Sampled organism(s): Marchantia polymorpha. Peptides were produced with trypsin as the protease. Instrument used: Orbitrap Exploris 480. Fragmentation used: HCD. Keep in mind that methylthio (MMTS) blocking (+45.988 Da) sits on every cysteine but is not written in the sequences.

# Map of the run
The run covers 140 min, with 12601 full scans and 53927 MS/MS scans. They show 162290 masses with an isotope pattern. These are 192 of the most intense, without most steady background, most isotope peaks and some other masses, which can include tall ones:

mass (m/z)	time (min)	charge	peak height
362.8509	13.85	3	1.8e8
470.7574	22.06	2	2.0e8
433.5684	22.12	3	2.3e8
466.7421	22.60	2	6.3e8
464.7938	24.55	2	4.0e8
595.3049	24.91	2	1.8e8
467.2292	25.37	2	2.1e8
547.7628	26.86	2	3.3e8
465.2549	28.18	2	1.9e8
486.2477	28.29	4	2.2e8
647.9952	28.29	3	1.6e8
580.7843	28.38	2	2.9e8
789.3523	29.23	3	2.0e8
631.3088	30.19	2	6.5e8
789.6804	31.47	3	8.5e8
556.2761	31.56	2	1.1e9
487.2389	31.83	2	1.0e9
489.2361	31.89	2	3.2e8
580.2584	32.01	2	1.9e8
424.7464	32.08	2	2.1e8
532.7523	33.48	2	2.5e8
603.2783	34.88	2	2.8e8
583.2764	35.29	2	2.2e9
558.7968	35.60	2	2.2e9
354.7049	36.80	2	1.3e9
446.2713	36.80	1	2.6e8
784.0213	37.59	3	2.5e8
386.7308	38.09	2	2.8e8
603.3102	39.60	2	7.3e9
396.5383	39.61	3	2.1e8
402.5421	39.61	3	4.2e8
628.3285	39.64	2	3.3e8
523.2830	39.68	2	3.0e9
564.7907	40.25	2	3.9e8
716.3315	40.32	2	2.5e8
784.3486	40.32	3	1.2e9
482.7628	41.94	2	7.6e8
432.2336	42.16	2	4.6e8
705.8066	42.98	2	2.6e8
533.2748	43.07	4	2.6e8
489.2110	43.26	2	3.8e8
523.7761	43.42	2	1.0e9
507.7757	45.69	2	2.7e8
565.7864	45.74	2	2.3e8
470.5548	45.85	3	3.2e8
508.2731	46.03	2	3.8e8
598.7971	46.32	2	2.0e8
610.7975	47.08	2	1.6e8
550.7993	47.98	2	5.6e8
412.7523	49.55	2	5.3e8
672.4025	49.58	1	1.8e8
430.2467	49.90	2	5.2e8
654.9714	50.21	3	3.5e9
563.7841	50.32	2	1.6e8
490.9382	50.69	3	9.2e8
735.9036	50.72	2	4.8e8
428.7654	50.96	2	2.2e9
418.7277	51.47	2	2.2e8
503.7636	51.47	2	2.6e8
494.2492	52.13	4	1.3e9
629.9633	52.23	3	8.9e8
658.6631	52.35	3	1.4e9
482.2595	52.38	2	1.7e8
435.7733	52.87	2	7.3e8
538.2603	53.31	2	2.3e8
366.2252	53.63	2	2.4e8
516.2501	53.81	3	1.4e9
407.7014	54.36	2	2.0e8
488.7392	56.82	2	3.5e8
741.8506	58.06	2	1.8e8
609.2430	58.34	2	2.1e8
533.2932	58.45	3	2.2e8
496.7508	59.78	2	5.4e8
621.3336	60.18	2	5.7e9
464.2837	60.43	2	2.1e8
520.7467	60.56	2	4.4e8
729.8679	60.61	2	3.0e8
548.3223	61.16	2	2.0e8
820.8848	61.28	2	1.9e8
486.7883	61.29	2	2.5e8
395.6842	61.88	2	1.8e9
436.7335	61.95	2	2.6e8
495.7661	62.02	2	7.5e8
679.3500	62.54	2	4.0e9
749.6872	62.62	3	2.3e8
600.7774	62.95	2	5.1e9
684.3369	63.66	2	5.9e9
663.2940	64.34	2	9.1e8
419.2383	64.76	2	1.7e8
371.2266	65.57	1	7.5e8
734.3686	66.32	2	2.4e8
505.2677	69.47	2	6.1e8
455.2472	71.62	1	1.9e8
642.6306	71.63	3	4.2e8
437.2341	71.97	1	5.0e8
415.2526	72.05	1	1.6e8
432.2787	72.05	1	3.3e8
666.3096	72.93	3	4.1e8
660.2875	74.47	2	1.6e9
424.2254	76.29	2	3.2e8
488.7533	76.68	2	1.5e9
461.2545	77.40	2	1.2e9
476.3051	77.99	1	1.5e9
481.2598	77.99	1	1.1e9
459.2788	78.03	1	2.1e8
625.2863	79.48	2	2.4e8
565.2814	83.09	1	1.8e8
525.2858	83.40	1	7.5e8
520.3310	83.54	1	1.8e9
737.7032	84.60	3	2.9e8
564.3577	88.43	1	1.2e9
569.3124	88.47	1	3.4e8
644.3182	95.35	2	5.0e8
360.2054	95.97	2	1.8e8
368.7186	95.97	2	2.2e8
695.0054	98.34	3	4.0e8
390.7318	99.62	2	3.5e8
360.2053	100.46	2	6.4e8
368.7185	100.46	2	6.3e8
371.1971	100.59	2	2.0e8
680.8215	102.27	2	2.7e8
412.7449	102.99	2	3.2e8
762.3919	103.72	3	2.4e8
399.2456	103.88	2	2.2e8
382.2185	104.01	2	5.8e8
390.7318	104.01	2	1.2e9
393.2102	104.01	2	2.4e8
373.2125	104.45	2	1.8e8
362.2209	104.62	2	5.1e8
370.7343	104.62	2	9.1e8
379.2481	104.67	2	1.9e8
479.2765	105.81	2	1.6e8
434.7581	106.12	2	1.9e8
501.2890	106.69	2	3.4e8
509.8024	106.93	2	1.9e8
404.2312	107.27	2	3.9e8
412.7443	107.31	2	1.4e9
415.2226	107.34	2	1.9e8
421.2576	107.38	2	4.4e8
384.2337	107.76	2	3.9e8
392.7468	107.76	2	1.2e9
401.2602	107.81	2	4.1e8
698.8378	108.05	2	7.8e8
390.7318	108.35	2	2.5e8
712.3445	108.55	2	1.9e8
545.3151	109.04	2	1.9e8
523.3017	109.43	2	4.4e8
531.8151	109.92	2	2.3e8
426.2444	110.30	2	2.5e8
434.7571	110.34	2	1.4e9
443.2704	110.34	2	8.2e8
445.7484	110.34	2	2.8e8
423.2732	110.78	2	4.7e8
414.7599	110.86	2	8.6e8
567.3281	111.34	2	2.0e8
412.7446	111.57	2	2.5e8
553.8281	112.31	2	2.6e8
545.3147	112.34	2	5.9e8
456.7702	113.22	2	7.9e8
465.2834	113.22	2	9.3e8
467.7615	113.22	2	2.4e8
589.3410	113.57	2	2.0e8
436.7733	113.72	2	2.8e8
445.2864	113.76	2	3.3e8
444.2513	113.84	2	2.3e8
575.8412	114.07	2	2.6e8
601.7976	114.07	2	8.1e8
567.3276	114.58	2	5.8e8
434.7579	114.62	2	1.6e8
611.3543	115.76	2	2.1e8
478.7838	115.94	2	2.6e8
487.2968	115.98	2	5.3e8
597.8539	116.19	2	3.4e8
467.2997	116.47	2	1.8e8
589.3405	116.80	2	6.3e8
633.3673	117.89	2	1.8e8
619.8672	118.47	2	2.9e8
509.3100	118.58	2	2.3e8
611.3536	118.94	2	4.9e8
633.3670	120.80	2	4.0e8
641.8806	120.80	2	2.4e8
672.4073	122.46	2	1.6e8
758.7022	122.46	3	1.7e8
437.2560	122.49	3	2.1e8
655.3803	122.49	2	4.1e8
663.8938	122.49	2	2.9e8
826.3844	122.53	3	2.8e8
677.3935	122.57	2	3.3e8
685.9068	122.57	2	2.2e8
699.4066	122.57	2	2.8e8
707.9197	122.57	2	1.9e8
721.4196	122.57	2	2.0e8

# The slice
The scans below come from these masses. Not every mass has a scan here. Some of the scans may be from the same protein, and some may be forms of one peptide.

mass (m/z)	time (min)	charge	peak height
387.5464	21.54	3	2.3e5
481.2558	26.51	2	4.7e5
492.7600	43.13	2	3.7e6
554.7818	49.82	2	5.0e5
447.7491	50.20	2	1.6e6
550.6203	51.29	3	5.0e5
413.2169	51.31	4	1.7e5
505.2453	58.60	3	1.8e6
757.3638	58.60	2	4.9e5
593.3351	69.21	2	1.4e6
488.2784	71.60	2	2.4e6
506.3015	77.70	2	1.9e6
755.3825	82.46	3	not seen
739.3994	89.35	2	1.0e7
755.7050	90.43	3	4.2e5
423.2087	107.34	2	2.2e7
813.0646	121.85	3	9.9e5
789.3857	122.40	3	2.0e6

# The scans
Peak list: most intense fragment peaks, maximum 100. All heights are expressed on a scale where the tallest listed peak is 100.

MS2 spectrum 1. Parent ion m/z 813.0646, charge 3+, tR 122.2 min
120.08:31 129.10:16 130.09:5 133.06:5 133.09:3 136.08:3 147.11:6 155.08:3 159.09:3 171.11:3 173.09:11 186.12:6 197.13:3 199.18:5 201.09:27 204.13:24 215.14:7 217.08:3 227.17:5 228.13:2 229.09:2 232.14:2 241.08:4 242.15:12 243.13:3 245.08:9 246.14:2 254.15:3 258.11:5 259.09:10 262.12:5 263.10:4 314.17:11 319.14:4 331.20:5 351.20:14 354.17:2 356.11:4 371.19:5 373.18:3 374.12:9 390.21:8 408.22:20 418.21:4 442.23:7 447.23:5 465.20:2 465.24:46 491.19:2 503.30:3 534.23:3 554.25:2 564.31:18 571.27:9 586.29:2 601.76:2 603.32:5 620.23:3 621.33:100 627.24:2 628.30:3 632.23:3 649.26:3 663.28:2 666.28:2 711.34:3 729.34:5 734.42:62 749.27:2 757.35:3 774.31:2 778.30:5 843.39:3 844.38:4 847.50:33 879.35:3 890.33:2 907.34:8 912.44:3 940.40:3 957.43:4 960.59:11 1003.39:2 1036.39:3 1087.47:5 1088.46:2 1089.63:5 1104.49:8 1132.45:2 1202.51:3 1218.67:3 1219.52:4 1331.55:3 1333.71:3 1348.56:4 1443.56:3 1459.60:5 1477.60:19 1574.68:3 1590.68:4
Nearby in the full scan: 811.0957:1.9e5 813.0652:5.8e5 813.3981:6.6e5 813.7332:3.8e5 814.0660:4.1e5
Suggested sequence: AELQEGTNNFDEELLLGVGGFGK
Reliability: 0.99
Source protein: Protein kinase domain-containing protein (AXG93_406s1640, A0A176VEG7)
Labelled peaks: y7 621.33, y8 734.42, y5 465.24, y9 847.50, immonium F 120.08, b2 201.09, y2 204.13, y4 408.22, b13 1477.60, y6 564.31, y1-H2O 129.10, y3 351.20, LQ internal 242.15, a2 173.09, y10 960.59, b3 314.17, EE internal 259.09, b5 571.27, DE internal 245.08, DEE internal 374.12, y4-H2O 390.21, b10 1104.49, b4 442.23, EL-CO internal 215.14, y1 147.11, y2-H2O 186.12, ELQ internal 371.19, LL-CO internal 199.18, b7 729.34, b10-NH3 1087.47, y11 1089.63, QE internal 258.11, y1-NH3 130.09, LL internal 227.17, NF internal 262.12, b13-H2O 1459.60, b14 1590.68, FD internal 263.10, GGFG internal 319.14, b11 1219.52, EE-H2O internal 241.08, b12 1348.56, b9 957.43, DEE-H2O internal 356.11, EL internal 243.13, y13 1333.71, y12 1218.67, b9-NH3 940.40, DE-CO internal 217.08, b6 628.30, LG internal 171.11, b8 843.39, NN internal 229.09, NNFD internal 491.19, b5-NH3 554.25

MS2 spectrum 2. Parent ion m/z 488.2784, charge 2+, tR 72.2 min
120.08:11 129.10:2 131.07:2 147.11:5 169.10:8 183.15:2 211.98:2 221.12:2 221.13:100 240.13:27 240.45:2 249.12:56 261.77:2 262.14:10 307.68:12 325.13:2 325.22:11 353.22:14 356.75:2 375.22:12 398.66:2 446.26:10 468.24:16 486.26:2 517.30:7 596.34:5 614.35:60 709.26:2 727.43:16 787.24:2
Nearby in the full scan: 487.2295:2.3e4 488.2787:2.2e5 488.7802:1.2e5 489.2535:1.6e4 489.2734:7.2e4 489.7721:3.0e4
Suggested sequence: TFIPAALDK
Reliability: 0.99
Source protein: Protein kinase domain-containing protein (AXG93_406s1640, A0A176VEG7)
Labelled peaks: a2 221.13, y6 614.35, b2 249.12, PAA internal 240.13, y7 727.43, PAALD internal 468.24, IPAA internal 353.22, y6^2+ 307.68, y3 375.22, immonium F 120.08, y2 262.14, y4 446.26, PA internal 169.10, y5 517.30, y6-H2O 596.34, y1 147.11, y1-H2O 129.10

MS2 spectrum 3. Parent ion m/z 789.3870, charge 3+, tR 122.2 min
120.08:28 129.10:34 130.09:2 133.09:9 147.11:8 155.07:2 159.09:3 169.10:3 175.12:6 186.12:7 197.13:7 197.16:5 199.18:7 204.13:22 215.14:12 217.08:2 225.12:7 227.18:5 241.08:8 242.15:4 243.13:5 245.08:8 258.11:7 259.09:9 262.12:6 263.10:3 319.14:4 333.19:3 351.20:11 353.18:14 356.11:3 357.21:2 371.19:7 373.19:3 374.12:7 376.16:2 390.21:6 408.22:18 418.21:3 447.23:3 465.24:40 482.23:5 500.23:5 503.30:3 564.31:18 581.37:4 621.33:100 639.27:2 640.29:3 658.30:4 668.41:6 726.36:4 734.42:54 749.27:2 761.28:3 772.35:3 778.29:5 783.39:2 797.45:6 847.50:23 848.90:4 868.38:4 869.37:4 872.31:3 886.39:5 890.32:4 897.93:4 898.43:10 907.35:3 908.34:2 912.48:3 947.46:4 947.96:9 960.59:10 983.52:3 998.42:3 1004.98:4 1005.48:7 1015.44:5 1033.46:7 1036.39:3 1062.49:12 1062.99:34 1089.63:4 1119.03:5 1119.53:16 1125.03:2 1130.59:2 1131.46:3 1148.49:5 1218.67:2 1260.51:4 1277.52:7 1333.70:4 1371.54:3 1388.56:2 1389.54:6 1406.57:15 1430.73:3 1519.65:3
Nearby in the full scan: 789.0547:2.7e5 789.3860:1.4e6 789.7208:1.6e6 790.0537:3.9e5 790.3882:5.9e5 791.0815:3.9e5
Compared with scan 1, this peptide measures about 71.03 Da lighter. Recurring here: scan 1's y6, y7, y8, y9, y10, y11, y12 and y13. Shifted by that mass: scan 1's b3 to 243.13 (b2 here), b4 to 371.19 (b3 here), b5 to 500.23 (b4 here), b7 to 658.30 (b6 here), b8 to 772.35 (b7 here).
Suggested sequence: ELQEGTNNFDEELLLGVGGFGK
Reliability: 0.99
Source protein: Protein kinase domain-containing protein (AXG93_406s1640, A0A176VEG7)
Labelled peaks: y7 621.33, y8 734.42, y5 465.24, y1-H2O 129.10, immonium F 120.08, y9 847.50, y2 204.13, y6 564.31, y4 408.22, b12 1406.57, b3-H2O 353.18, a2 215.14, y3 351.20, y10 960.59, EE internal 259.09, EE-H2O internal 241.08, y1 147.11, DE internal 245.08, QE internal 258.11, b9 1033.46, b2-H2O 225.12, b3 371.19, b11 1277.52, LL-CO internal 199.18, y2-H2O 186.12, DEE internal 374.12, b12-NH3 1389.54, NF internal 262.12, y4-H2O 390.21, b10 1148.49, b4-H2O 482.23, b2 243.13, b9-H2O 1015.44, LL internal 227.18, b8 886.39, b4 500.23, b6 658.30, b11-NH3 1260.51, b8-H2O 868.38, b8-NH3 869.37, y13 1333.70, GGFG internal 319.14, LQ internal 242.15, y11 1089.63, b13 1519.65, FD internal 263.10, y3-H2O 333.19, b6-H2O 640.29, b7 772.35, b10-NH3 1131.46, DEE-H2O internal 356.11, NNF internal 376.16, b12-H2O 1388.56, y1-NH3 130.09, y12 1218.67, DE-CO internal 217.08, parent-H2O^3+ 783.39

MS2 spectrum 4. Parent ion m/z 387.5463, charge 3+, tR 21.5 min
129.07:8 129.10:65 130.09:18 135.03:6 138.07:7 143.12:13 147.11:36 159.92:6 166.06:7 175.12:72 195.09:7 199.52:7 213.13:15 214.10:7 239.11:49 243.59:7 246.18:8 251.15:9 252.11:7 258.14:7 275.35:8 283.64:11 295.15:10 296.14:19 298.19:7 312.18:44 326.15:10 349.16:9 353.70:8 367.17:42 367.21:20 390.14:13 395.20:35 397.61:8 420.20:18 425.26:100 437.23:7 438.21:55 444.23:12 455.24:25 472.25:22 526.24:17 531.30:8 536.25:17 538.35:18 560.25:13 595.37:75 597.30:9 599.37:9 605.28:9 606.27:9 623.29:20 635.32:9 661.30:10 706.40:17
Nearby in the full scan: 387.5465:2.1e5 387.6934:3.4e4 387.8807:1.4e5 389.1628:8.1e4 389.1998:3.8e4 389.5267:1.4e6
Suggested sequence: HTGAAQGIIHR
Reliability: 0.99
Source protein: Protein kinase domain-containing protein (AXG93_406s1640, A0A176VEG7)
Labelled peaks: y3 425.26, y5 595.37, y1 175.12, b5 438.21, b2 239.11, y2 312.18, b4 367.17, b7 623.29, b3 296.14, y4 538.35, b5-H2O 420.20, y6-NH3 706.40, y3^2+ 213.13, b6^2+ 283.64, y2-NH3 295.15, b7-NH3 606.27, b4-H2O 349.16, IH internal 251.15, b7-H2O 605.28, y6-NH3^2+ 353.70, GA internal 129.07, y5^2+ 298.19

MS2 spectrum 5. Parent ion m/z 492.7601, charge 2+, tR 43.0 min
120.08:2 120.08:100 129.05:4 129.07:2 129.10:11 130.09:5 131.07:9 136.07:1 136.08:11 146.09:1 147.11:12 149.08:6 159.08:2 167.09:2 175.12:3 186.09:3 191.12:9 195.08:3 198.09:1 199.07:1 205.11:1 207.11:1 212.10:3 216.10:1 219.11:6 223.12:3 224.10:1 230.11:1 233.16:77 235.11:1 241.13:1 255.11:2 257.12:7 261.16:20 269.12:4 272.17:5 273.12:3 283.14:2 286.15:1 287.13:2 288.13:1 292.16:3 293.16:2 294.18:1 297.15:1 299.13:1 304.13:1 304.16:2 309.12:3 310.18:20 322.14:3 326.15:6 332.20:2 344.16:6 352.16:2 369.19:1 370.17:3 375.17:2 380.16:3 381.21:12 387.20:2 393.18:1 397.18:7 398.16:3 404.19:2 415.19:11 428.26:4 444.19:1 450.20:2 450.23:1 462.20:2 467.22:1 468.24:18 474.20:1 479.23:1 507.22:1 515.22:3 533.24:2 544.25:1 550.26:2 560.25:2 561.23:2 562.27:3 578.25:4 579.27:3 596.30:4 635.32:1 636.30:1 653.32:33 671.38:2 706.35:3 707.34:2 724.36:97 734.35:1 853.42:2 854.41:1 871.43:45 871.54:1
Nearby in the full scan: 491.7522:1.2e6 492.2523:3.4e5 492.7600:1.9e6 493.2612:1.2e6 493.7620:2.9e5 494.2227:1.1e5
Suggested sequence: IFAGQSAYK
Reliability: 0.99
Source protein: Protein kinase domain-containing protein (AXG93_406s1640, A0A176VEG7)
Labelled peaks: immonium F 120.08, y7 724.36, a2 233.16, y8 871.43, y6 653.32, b2 261.16, y2 310.18, y4 468.24, y3 381.21, y1 147.11, y1-H2O 129.10, immonium Y 136.08, FA-CO internal 191.12, AGQ internal 257.12, AGQS internal 344.16, FA internal 219.11, y1-NH3 130.09, QSA-H2O internal 269.12, y5 596.30, y7-H2O 706.35, y5-NH3 579.27, GQ internal 186.09, GQS internal 273.12, y2-H2O 292.16, SAY internal 322.14, y7-NH3 707.34, GQS-H2O internal 255.11, QSA internal 287.13, AG internal 129.07, b3 332.20, SA internal 159.08, FAGQ internal 404.19, y8-H2O 853.42, QSAY internal 450.20, AY-CO internal 207.11, QS internal 216.10, y4-H2O 450.23, QS-H2O internal 198.09, SAY-H2O internal 304.13, y6-NH3 636.30, y6-H2O 635.32, AY internal 235.11

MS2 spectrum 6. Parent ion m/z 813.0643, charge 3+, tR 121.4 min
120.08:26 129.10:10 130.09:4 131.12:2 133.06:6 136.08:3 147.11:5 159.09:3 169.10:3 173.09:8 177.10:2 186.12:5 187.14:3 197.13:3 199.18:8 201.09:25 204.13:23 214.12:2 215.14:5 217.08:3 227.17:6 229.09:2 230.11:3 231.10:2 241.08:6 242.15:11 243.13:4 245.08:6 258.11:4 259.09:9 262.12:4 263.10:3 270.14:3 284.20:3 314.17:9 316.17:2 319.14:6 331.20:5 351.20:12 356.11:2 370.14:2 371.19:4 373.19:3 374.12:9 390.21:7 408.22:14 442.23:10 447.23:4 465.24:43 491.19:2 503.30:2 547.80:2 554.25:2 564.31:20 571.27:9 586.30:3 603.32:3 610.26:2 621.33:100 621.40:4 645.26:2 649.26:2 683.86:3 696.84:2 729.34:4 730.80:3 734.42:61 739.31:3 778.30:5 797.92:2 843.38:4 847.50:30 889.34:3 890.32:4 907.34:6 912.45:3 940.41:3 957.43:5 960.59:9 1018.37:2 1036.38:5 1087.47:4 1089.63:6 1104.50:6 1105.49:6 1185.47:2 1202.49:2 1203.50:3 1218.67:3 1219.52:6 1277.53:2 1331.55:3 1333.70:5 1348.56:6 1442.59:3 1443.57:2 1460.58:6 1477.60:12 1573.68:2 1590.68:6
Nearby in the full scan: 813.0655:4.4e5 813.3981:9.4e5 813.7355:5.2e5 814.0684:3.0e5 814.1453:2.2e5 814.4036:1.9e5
The same precursor as scan 1. Recurring here: that scan's y6, y7, y8, y9, y10, y11, y12 and y13.
Suggested sequence: AELQEGTNNFDEELLLGVGGFGK
Reliability: 0.99
Source protein: Protein kinase domain-containing protein (AXG93_406s1640, A0A176VEG7)
Labelled peaks: y7 621.33, y8 734.42, y5 465.24, y9 847.50, immonium F 120.08, b2 201.09, y2 204.13, y6 564.31, y4 408.22, b13 1477.60, y3 351.20, LQ internal 242.15, y1-H2O 129.10, b4 442.23, b5 571.27, EE internal 259.09, b3 314.17, y10 960.59, DEE internal 374.12, a2 173.09, LL-CO internal 199.18, y4-H2O 390.21, EE-H2O internal 241.08, b12 1348.56, b13-NH3 1460.58, GGFG internal 319.14, LL internal 227.17, y11 1089.63, DE internal 245.08, b11 1219.52, b10 1104.50, b14 1590.68, y13 1333.70, y2-H2O 186.12, b9 957.43, EL-CO internal 215.14, y1 147.11, y1-NH3 130.09, b8 843.38, QE internal 258.11, b7 729.34, NF internal 262.12, EL internal 243.13, b10-NH3 1087.47, ELQ internal 371.19, DE-CO internal 217.08, FD internal 263.10, LLG internal 284.20, y12 1218.67, b11-NH3 M+1 1203.50, QE-CO internal 230.11, DEE-H2O internal 356.11, GVG internal 214.12, EE-CO internal 231.10, b5-NH3 554.25, b11-NH3 1202.49, NN internal 229.09, NNFD internal 491.19

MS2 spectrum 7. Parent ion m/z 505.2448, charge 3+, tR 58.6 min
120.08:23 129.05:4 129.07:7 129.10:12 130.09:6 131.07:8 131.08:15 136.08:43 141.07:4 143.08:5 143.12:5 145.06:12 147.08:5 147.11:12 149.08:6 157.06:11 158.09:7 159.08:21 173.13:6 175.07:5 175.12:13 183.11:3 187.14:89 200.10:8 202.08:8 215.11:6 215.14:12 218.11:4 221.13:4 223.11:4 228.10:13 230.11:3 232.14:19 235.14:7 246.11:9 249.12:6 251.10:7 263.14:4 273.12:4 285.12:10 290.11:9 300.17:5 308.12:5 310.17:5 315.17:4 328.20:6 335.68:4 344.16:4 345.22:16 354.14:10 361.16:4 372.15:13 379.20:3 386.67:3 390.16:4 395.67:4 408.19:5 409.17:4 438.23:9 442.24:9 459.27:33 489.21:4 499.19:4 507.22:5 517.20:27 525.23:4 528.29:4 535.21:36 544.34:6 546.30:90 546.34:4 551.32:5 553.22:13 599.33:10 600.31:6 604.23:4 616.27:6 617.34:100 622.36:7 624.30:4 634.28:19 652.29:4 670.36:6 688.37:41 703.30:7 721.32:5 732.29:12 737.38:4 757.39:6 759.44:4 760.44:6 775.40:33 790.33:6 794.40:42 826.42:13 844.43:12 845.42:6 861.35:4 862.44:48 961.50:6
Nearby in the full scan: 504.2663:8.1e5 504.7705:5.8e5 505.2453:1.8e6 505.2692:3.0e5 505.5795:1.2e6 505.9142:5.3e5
Suggested sequence: SGTGSYVSSAASNLGR
Reliability: 0.99
Source protein: Protein kinase domain-containing protein (AXG93_406s1640, A0A176VEG7)
Labelled peaks: y6 617.34, y5 546.30, y9 862.44, immonium Y 136.08, y7 688.37, b6-H2O 535.21, y8 775.40, y4 459.27, GT internal 159.08, y2 232.14, b7-H2O 634.28, y3 345.22, GT-CO internal 131.08, y1 175.12, b6 553.22, b3-H2O 228.10, b5-H2O 372.15, b2 145.06, y9-H2O 844.43, SS-H2O internal 157.06, y6-H2O 599.33, b4-H2O 285.12, b3 246.11, GSY-H2O internal 290.11, y4-NH3 442.24, SN internal 202.08, y1-NH3 158.09, SY internal 251.10, YV-CO internal 235.14, y9-NH3 845.42, y2-NH3 215.11, y10 961.50, y8-H2O 757.39, y6-NH3 600.31, y7-H2O 670.36, y3-NH3 328.20, SS internal 175.07, SS-CO internal 147.08, y6-H2O^2+ 300.17, GSY internal 308.12, AA internal 143.08, b8-H2O 721.32, b5 390.16, b7 652.29, SY-CO internal 223.11, ASN internal 273.12, y7-H2O^2+ 335.68, a6 525.23, TGSY internal 409.17, a7 624.30, YV internal 263.14, y5-H2O 528.29, a3 218.11, GT-H2O internal 141.07, AASN internal 344.16, SNL internal 315.17, SAA internal 230.11, y8-H2O^2+ 379.20

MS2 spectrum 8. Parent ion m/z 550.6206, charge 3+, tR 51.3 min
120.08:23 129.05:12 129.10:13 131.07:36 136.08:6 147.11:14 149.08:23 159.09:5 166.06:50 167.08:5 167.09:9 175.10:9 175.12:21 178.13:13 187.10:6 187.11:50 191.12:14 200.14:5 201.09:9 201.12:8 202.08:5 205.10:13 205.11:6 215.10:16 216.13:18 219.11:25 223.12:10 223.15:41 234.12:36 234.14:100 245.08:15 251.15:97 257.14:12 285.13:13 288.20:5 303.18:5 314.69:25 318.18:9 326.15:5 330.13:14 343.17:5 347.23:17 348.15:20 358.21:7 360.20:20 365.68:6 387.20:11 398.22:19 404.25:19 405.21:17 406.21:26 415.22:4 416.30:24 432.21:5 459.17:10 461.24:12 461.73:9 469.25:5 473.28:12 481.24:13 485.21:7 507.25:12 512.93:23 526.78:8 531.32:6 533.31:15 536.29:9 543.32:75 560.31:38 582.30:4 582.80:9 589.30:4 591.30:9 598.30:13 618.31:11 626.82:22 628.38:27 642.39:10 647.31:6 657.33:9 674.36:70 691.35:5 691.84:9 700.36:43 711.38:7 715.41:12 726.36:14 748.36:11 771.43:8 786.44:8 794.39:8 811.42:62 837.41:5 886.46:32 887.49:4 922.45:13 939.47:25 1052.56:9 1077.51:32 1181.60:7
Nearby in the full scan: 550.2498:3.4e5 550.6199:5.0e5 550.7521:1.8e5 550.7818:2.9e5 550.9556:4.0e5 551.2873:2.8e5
Suggested sequence: LHFAELQHNSIGQR
Reliability: 0.99
Source protein: Protein kinase domain-containing protein (AXG93_406s1640, A0A176VEG7)
Labelled peaks: b2 251.15, y6 674.36, y7 811.42, y12^2+ 700.36, a2 223.15, y5 560.31, y7^2+ 406.21, y8 939.47, immonium F 120.08, y13^3+ 512.93, y11^2+ 626.82, y1 175.12, y3 360.20, FAE internal 348.15, b3 398.22, y8-NH3 922.45, b5 598.30, y4 473.28, y8-H2O^2+ 461.24, y11-NH3^2+ 618.31, y12-NH3^2+ 691.84, y6-NH3 657.33, y9 1052.56, y8-NH3^2+ 461.73, y10^2+ 591.30, y9^2+ 526.78, y7-NH3 794.39, y10 1181.60, HFAE internal 485.21, b6 711.38, y3-NH3 343.17, y12-H2O^2+ 691.35, b4 469.25, y2 303.18, y10-H2O^2+ 582.30

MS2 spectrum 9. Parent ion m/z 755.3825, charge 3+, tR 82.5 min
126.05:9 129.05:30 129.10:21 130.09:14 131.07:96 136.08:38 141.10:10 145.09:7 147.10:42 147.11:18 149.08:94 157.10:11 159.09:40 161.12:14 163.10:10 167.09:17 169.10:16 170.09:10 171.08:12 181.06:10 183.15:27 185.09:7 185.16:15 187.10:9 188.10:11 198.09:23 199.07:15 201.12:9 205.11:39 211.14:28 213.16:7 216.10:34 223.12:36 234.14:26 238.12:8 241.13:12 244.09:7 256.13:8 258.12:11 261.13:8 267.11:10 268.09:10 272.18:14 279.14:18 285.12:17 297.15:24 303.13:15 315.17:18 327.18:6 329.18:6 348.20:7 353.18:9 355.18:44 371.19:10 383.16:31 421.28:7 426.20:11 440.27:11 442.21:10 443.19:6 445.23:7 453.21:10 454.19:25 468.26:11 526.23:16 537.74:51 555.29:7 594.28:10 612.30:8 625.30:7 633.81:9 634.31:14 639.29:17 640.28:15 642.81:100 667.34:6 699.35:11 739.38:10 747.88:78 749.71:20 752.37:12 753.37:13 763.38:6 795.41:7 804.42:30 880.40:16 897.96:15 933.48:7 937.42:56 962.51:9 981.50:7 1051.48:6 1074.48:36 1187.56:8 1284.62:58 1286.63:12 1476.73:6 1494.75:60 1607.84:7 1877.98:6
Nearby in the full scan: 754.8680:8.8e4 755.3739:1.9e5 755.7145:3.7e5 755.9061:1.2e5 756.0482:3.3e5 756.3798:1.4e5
Suggested sequence: QSSPAWLPLPLHGGNSESTASK
Reliability: 0.99
Source protein: Protein kinase domain-containing protein (AXG93_406s1640, A0A176VEG7)
Labelled peaks: y13^2+ 642.81, y15^2+ 747.88, y15 1494.75, y13 1284.62, y10 937.42, y11^2+ 537.74, immonium W 159.09, y11 1074.48, b2 216.10, b4-NH3 383.16, y16^2+ 804.42, LP internal 211.14, LP-CO internal 183.15, y2 234.14, b5-NH3 454.19, b2-H2O 198.09, y1-H2O 129.10, y1 147.11, b3-H2O 285.12, b6-H2O 639.29, y9 880.40, PA internal 169.10, b2-NH3 199.07, b3 303.13, b6-NH3 640.28, y1-NH3 130.09, b7-H2O 752.37, PAWL internal 468.26, a2 188.10, SP-CO internal 157.10, AW internal 258.12, y14^2+ 699.35, PA-CO internal 141.10, y12^2+ 594.28, b5-H2O 453.21, SPAW internal 442.21, y13-H2O^2+ 633.81, b9-H2O 962.51, SPA internal 256.13, SPA-H2O internal 238.12, y12 1187.56, y16-H2O^2+ 795.41, LPLP internal 421.28, y19^2+ 981.50, PLH internal 348.20, y16 1607.84, SP internal 185.09, y15-H2O 1476.73

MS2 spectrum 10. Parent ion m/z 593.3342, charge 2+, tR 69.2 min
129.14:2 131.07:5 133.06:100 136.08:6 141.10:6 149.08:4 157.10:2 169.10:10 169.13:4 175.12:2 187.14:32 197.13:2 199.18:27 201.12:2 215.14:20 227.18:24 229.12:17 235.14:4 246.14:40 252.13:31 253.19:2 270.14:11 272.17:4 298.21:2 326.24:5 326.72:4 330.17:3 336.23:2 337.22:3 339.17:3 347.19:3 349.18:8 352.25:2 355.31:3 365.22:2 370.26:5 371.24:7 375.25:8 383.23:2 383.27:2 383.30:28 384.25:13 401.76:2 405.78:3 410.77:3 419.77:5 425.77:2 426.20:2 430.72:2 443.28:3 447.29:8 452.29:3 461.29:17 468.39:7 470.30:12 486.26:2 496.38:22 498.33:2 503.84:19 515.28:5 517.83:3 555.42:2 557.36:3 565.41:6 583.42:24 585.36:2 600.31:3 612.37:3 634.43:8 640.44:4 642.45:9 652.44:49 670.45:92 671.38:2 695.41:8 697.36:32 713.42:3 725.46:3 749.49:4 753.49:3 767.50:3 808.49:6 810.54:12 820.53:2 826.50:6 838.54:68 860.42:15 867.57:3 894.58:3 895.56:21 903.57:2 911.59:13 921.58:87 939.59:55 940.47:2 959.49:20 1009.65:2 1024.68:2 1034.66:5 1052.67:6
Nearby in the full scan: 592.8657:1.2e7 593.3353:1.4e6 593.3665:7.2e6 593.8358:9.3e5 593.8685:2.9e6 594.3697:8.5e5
Suggested sequence: LIVYPNDVPR
Reliability: 0.90
Source protein: Protein kinase domain-containing protein (AXG93_406s1640, A0A176VEG7)
Labelled peaks: y6 697.36, a2 199.18, b2 227.18, y8 959.49, y7 860.42, y6^2+ 349.18, y3 371.24, immonium Y 136.08, b3 326.24, y2 272.17, y5 600.31, y4 486.26, y7^2+ 430.72, y1 175.12

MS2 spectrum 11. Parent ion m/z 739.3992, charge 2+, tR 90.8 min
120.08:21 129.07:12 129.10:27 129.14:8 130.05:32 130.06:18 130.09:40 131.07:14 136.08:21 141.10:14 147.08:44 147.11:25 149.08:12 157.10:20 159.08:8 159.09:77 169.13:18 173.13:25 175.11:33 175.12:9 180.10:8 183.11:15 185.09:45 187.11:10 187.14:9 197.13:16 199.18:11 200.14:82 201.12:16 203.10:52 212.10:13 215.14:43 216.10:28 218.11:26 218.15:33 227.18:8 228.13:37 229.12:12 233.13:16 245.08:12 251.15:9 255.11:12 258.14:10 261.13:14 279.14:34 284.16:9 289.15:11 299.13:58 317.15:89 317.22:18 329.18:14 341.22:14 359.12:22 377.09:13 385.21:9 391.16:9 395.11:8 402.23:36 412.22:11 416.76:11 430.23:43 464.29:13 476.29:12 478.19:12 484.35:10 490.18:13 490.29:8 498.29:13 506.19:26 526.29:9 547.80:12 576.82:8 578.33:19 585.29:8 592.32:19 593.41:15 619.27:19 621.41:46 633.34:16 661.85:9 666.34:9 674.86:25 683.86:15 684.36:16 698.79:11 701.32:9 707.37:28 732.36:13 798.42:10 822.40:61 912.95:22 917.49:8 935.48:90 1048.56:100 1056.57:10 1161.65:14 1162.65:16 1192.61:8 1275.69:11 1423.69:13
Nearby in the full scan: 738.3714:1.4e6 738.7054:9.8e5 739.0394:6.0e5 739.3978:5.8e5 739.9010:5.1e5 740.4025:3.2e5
Suggested sequence: TTNILLDENFVAK
Reliability: 0.99
Source protein: Protein kinase domain-containing protein (AXG93_406s1640, A0A176VEG7)
Labelled peaks: y9 1048.56, y8 935.48, b3 317.15, y2-H2O 200.14, y7 822.40, b3-H2O 299.13, b2 203.10, b2-H2O 185.09, b4 430.23, y1-NH3 130.09, a4 402.23, y2 218.15, a2 175.11, y6 707.37, y1-H2O 129.10, DENF internal 506.19, y1 147.11, DEN internal 359.12, immonium F 120.08, y5 578.33, y3 317.22, y2-NH3 201.12, y10 M+1 1162.65, y10 1161.65, TNI internal 329.18, NIL internal 341.22, y4 464.29, a3 289.15, b4-H2O 412.22, y11 1275.69, b5-NH3 526.29, ENF internal 391.16

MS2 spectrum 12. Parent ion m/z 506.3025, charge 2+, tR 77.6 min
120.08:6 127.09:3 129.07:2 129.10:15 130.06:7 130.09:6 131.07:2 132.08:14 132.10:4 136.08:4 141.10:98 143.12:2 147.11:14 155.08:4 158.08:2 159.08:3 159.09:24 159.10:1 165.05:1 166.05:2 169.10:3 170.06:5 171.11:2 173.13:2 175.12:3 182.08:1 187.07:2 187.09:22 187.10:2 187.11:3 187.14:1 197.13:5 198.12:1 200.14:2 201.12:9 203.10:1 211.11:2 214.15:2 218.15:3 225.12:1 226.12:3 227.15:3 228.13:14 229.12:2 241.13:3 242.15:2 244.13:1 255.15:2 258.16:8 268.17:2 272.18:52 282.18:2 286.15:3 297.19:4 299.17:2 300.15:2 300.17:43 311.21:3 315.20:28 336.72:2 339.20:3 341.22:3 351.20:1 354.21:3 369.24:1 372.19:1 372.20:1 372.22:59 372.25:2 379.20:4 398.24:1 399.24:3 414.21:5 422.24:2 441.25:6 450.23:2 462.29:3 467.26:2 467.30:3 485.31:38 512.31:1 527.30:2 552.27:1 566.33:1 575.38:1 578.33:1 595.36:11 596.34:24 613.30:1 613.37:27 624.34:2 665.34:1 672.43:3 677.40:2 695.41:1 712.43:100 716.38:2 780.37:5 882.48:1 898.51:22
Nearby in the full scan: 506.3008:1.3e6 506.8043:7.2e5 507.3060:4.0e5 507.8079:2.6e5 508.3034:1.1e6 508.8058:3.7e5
Suggested sequence: LWVQIGPAK
Reliability: 0.99
Source protein: Protein kinase domain-containing protein (AXG93_406s1640, A0A176VEG7)
Labelled peaks: y7 712.43, PA-CO internal 141.10, y4 372.22, a2 272.18, b2 300.17, y5 485.31, y3 315.20, y6 613.37, y6-NH3 596.34, immonium W 159.09, y8 898.51, y1-H2O 129.10, y1 147.11, VQ internal 228.13, y2-NH3 201.12, WV-CO internal 258.16, y1-NH3 130.09, y8-NH3^2+ 441.25, WVQ internal 414.21, GP internal 155.08, y3-H2O 297.19, y4-H2O 354.21, y2 218.15, GPA internal 226.12, WV internal 286.15, GP-CO internal 127.09, VQI internal 341.22, IGPA internal 339.20, b3 399.24, PA internal 169.10, IG internal 171.11, IG-CO internal 143.12, y2-H2O 200.14, b4 527.30, QI internal 242.15, QIG internal 299.17, QI-CO internal 214.15, IGP internal 268.17, VQIG internal 398.24, y7-NH3 695.41

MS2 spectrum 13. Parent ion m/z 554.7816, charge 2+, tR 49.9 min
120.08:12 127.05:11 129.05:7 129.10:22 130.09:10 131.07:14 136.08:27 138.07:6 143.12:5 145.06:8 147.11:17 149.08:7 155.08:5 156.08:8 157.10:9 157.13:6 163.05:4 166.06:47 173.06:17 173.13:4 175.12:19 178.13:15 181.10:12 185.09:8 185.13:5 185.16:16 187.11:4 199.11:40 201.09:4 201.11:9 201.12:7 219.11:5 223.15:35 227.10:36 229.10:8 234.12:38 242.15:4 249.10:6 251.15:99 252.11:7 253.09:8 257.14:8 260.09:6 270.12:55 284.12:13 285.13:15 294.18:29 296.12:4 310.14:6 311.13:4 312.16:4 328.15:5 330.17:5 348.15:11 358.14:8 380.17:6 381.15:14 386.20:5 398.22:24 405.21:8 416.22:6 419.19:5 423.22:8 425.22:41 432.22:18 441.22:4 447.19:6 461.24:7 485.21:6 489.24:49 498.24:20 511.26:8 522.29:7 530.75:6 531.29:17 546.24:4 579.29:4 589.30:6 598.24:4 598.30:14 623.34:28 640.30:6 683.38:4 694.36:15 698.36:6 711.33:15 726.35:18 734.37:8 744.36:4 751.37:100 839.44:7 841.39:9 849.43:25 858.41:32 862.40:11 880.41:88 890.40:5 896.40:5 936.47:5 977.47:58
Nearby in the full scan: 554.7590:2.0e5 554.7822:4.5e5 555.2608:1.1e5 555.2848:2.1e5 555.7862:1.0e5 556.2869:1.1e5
Compared with scan 8, this peptide measures about 541.29 Da lighter. Recurring here: that scan's b2, b3 and b5. Moved by the same mass: that scan's y7 to 270.12 (y2 here), y9 to 511.26 (y4 here), y10 to 640.30 (y5 here).
Suggested sequence: LHFAELQHN
Reliability: 0.99
Source protein: Protein kinase domain-containing protein (AXG93_406s1640, A0A176VEG7)
Labelled peaks: b2 251.15, y2 270.12, y8-H2O^2+ 489.24, a2 223.15, y7 858.41, b3 398.22, y8^2+ 498.24, y3-NH3 381.15, b5 598.30, immonium F 120.08, FAE internal 348.15, y7-NH3 841.39, y4 511.26, y2-NH3 253.09, FAEL internal 461.24, y2-H2O 252.11, b7 839.44, y5 640.30, HFAE internal 485.21, y3-H2O 380.17

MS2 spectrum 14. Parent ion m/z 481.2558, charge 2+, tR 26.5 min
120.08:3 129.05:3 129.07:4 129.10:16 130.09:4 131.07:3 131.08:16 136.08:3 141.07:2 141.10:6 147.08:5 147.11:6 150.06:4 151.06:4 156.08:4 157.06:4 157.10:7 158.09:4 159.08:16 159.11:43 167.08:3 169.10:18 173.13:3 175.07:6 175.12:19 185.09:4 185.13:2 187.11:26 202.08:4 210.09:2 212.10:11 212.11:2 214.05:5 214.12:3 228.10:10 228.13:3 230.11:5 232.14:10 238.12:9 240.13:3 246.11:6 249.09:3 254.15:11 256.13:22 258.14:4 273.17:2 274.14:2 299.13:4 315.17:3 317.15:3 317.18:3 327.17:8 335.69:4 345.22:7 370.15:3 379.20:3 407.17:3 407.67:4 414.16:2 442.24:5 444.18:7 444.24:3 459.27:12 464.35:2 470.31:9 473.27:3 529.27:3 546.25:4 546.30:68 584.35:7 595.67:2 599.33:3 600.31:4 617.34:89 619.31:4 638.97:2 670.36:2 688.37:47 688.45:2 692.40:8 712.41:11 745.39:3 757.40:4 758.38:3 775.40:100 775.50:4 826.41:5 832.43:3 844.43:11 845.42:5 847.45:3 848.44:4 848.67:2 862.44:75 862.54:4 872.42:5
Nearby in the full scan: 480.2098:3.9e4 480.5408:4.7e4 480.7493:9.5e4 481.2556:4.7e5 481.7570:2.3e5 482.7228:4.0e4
Against scan 7, the neutral mass is about 552.22 Da lighter. Recurring here: that scan's y2, y3, y4, y5, y6, y7, y8 and y9.
Suggested sequence: VSSAASNLGR
Reliability: 0.99
Source protein: Protein kinase domain-containing protein (AXG93_406s1640, A0A176VEG7)
Labelled peaks: y8 775.40, y6 617.34, y9 862.44, y5 546.30, y7 688.37, a2 159.11, b2 187.11, b3-H2O 256.13, y1 175.12, b2-H2O 169.10, SA-CO internal 131.08, SA internal 159.08, y4 459.27, y9-H2O 844.43, SAA-H2O internal 212.10, y2 232.14, SSA-H2O internal 228.10, b4-H2O 327.17, y3 345.22, SSA internal 246.11, SS internal 175.07, y4-NH3 442.24, SAA internal 230.11, SS-CO internal 147.08, y1-NH3 158.09, SS-H2O internal 157.06, y7-H2O^2+ 335.69, y8-H2O 757.40, y6-NH3 600.31, SN internal 202.08, y8-H2O^2+ 379.20, y5-NH3 529.27, y8-NH3 758.38, SNL internal 315.17, y6-H2O 599.33, NL internal 228.13, SSAA internal 317.15, SA-H2O internal 141.07, b3 274.14, y7-H2O 670.36

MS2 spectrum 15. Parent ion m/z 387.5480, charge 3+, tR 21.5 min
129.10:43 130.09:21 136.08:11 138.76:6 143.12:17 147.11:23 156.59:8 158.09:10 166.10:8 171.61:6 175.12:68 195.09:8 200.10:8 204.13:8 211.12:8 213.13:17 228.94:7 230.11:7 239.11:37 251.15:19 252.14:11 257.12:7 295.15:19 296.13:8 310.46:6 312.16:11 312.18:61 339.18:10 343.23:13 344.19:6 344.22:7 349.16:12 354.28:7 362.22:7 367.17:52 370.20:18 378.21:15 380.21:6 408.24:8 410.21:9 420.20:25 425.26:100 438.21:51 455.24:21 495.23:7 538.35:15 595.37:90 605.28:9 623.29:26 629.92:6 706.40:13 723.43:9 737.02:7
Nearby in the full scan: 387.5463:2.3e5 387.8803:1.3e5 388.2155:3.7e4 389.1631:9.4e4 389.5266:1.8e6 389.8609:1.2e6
The same precursor as scan 4 and at about the same time. Recurring here: scan 4's b5, b7, y1, y2, y3, y3^2+, y4 and y5.
Suggested sequence: HTGAAQGIIHR
Reliability: 0.99
Source protein: Protein kinase domain-containing protein (AXG93_406s1640, A0A176VEG7)
Labelled peaks: y3 425.26, y5 595.37, y1 175.12, y2 312.18, b4 367.17, b5 438.21, b2 239.11, b7 623.29, b5-H2O 420.20, y2-NH3 295.15, IH internal 251.15, y3^2+ 213.13, y4 538.35, y6-NH3 706.40, b4-H2O 349.16, y1-NH3 158.09, a4 339.18, a5 410.21, b7-H2O 605.28, y6 723.43, AQ internal 200.10, y3-NH3 408.24, y2^2+ 156.59, a2 211.12, b3 296.13, TGA internal 230.11, y6^2+ 362.22, AQG internal 257.12

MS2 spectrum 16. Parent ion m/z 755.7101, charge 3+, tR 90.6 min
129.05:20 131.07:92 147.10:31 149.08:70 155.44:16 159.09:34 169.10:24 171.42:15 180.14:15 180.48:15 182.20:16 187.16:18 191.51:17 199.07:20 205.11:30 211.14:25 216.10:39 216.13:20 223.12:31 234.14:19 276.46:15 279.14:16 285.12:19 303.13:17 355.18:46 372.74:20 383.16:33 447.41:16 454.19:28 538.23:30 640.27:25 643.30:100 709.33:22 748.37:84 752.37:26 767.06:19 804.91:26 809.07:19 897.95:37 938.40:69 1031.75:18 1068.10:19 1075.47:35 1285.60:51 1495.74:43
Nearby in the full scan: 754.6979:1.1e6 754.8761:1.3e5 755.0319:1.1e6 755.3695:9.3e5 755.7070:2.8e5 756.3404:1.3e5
Compared with scan 9, this peptide measures about 0.98 Da heavier. Recurring here: that scan's b2, b3 and y2. Moved by the same mass, divided by the ion's charge: scan 9's y10 to 938.40, y11 to 1075.47, y11^2+ to 538.23, y13 to 1285.60, y13^2+ to 643.30.
Suggested sequence: QSSPAWLPLPLHGGN(deam)SESTASK
Reliability: 0.85
Source protein: Protein kinase domain-containing protein (AXG93_406s1640, A0A176VEG7)
Labelled peaks: y13^2+ 643.30, y15^2+ 748.37, y10 938.40, y13 1285.60, y7^2+ 355.18, y15 1495.74, b2 216.10, y17^2+ 897.95, y11 1075.47, immonium W 159.09, b4-NH3 383.16, y11^2+ 538.23, b5-NH3 454.19, b7-H2O 752.37, y16^2+ 804.91, LP internal 211.14, b6-NH3 640.27, PA internal 169.10, y7 709.33, y2-H2O 216.13, b2-NH3 199.07, y2 234.14, b3-H2O 285.12, b3 303.13

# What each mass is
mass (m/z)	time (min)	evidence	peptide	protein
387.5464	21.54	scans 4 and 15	HTGAAQGIIHR	Protein kinase domain-containing protein (A0A176VEG7)
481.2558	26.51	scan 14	VSSAASNLGR	Protein kinase domain-containing protein (A0A176VEG7)
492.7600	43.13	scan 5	IFAGQSAYK	Protein kinase domain-containing protein (A0A176VEG7)
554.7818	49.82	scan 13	LHFAELQHN	Protein kinase domain-containing protein (A0A176VEG7)
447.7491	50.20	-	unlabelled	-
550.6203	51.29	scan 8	LHFAELQHNSIGQR	Protein kinase domain-containing protein (A0A176VEG7)
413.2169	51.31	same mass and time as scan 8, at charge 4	LHFAELQHNSIGQR	Protein kinase domain-containing protein (A0A176VEG7)
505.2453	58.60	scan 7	SGTGSYVSSAASNLGR	Protein kinase domain-containing protein (A0A176VEG7)
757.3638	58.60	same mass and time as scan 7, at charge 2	SGTGSYVSSAASNLGR	Protein kinase domain-containing protein (A0A176VEG7)
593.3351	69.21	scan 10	LIVYPNDVPR	Protein kinase domain-containing protein (A0A176VEG7)
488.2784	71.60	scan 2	TFIPAALDK	Protein kinase domain-containing protein (A0A176VEG7)
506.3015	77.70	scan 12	LWVQIGPAK	Protein kinase domain-containing protein (A0A176VEG7)
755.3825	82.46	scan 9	QSSPAWLPLPLHGGNSESTASK	Protein kinase domain-containing protein (A0A176VEG7)
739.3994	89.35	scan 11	TTNILLDENFVAK	Protein kinase domain-containing protein (A0A176VEG7)
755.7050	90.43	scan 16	QSSPAWLPLPLHGGN(deam)SESTASK	Protein kinase domain-containing protein (A0A176VEG7)
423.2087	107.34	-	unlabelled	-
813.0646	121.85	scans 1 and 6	AELQEGTNNFDEELLLGVGGFGK	Protein kinase domain-containing protein (A0A176VEG7)
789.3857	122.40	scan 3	ELQEGTNNFDEELLLGVGGFGK	Protein kinase domain-containing protein (A0A176VEG7)

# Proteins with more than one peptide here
- Scans 1, 2, 3, 4, 5, 6, 7, 8, 9, 10, 11, 12, 13, 14, 15 and 16: 13 peptides of Protein kinase domain-containing protein (AXG93_406s1640, A0A176VEG7). These scans cover residues 128-136, 202-210, 296-305, 347-360, 405-413, 495-516, 525-540, 545-567, 667-677 and 681-693 of its 958 residues.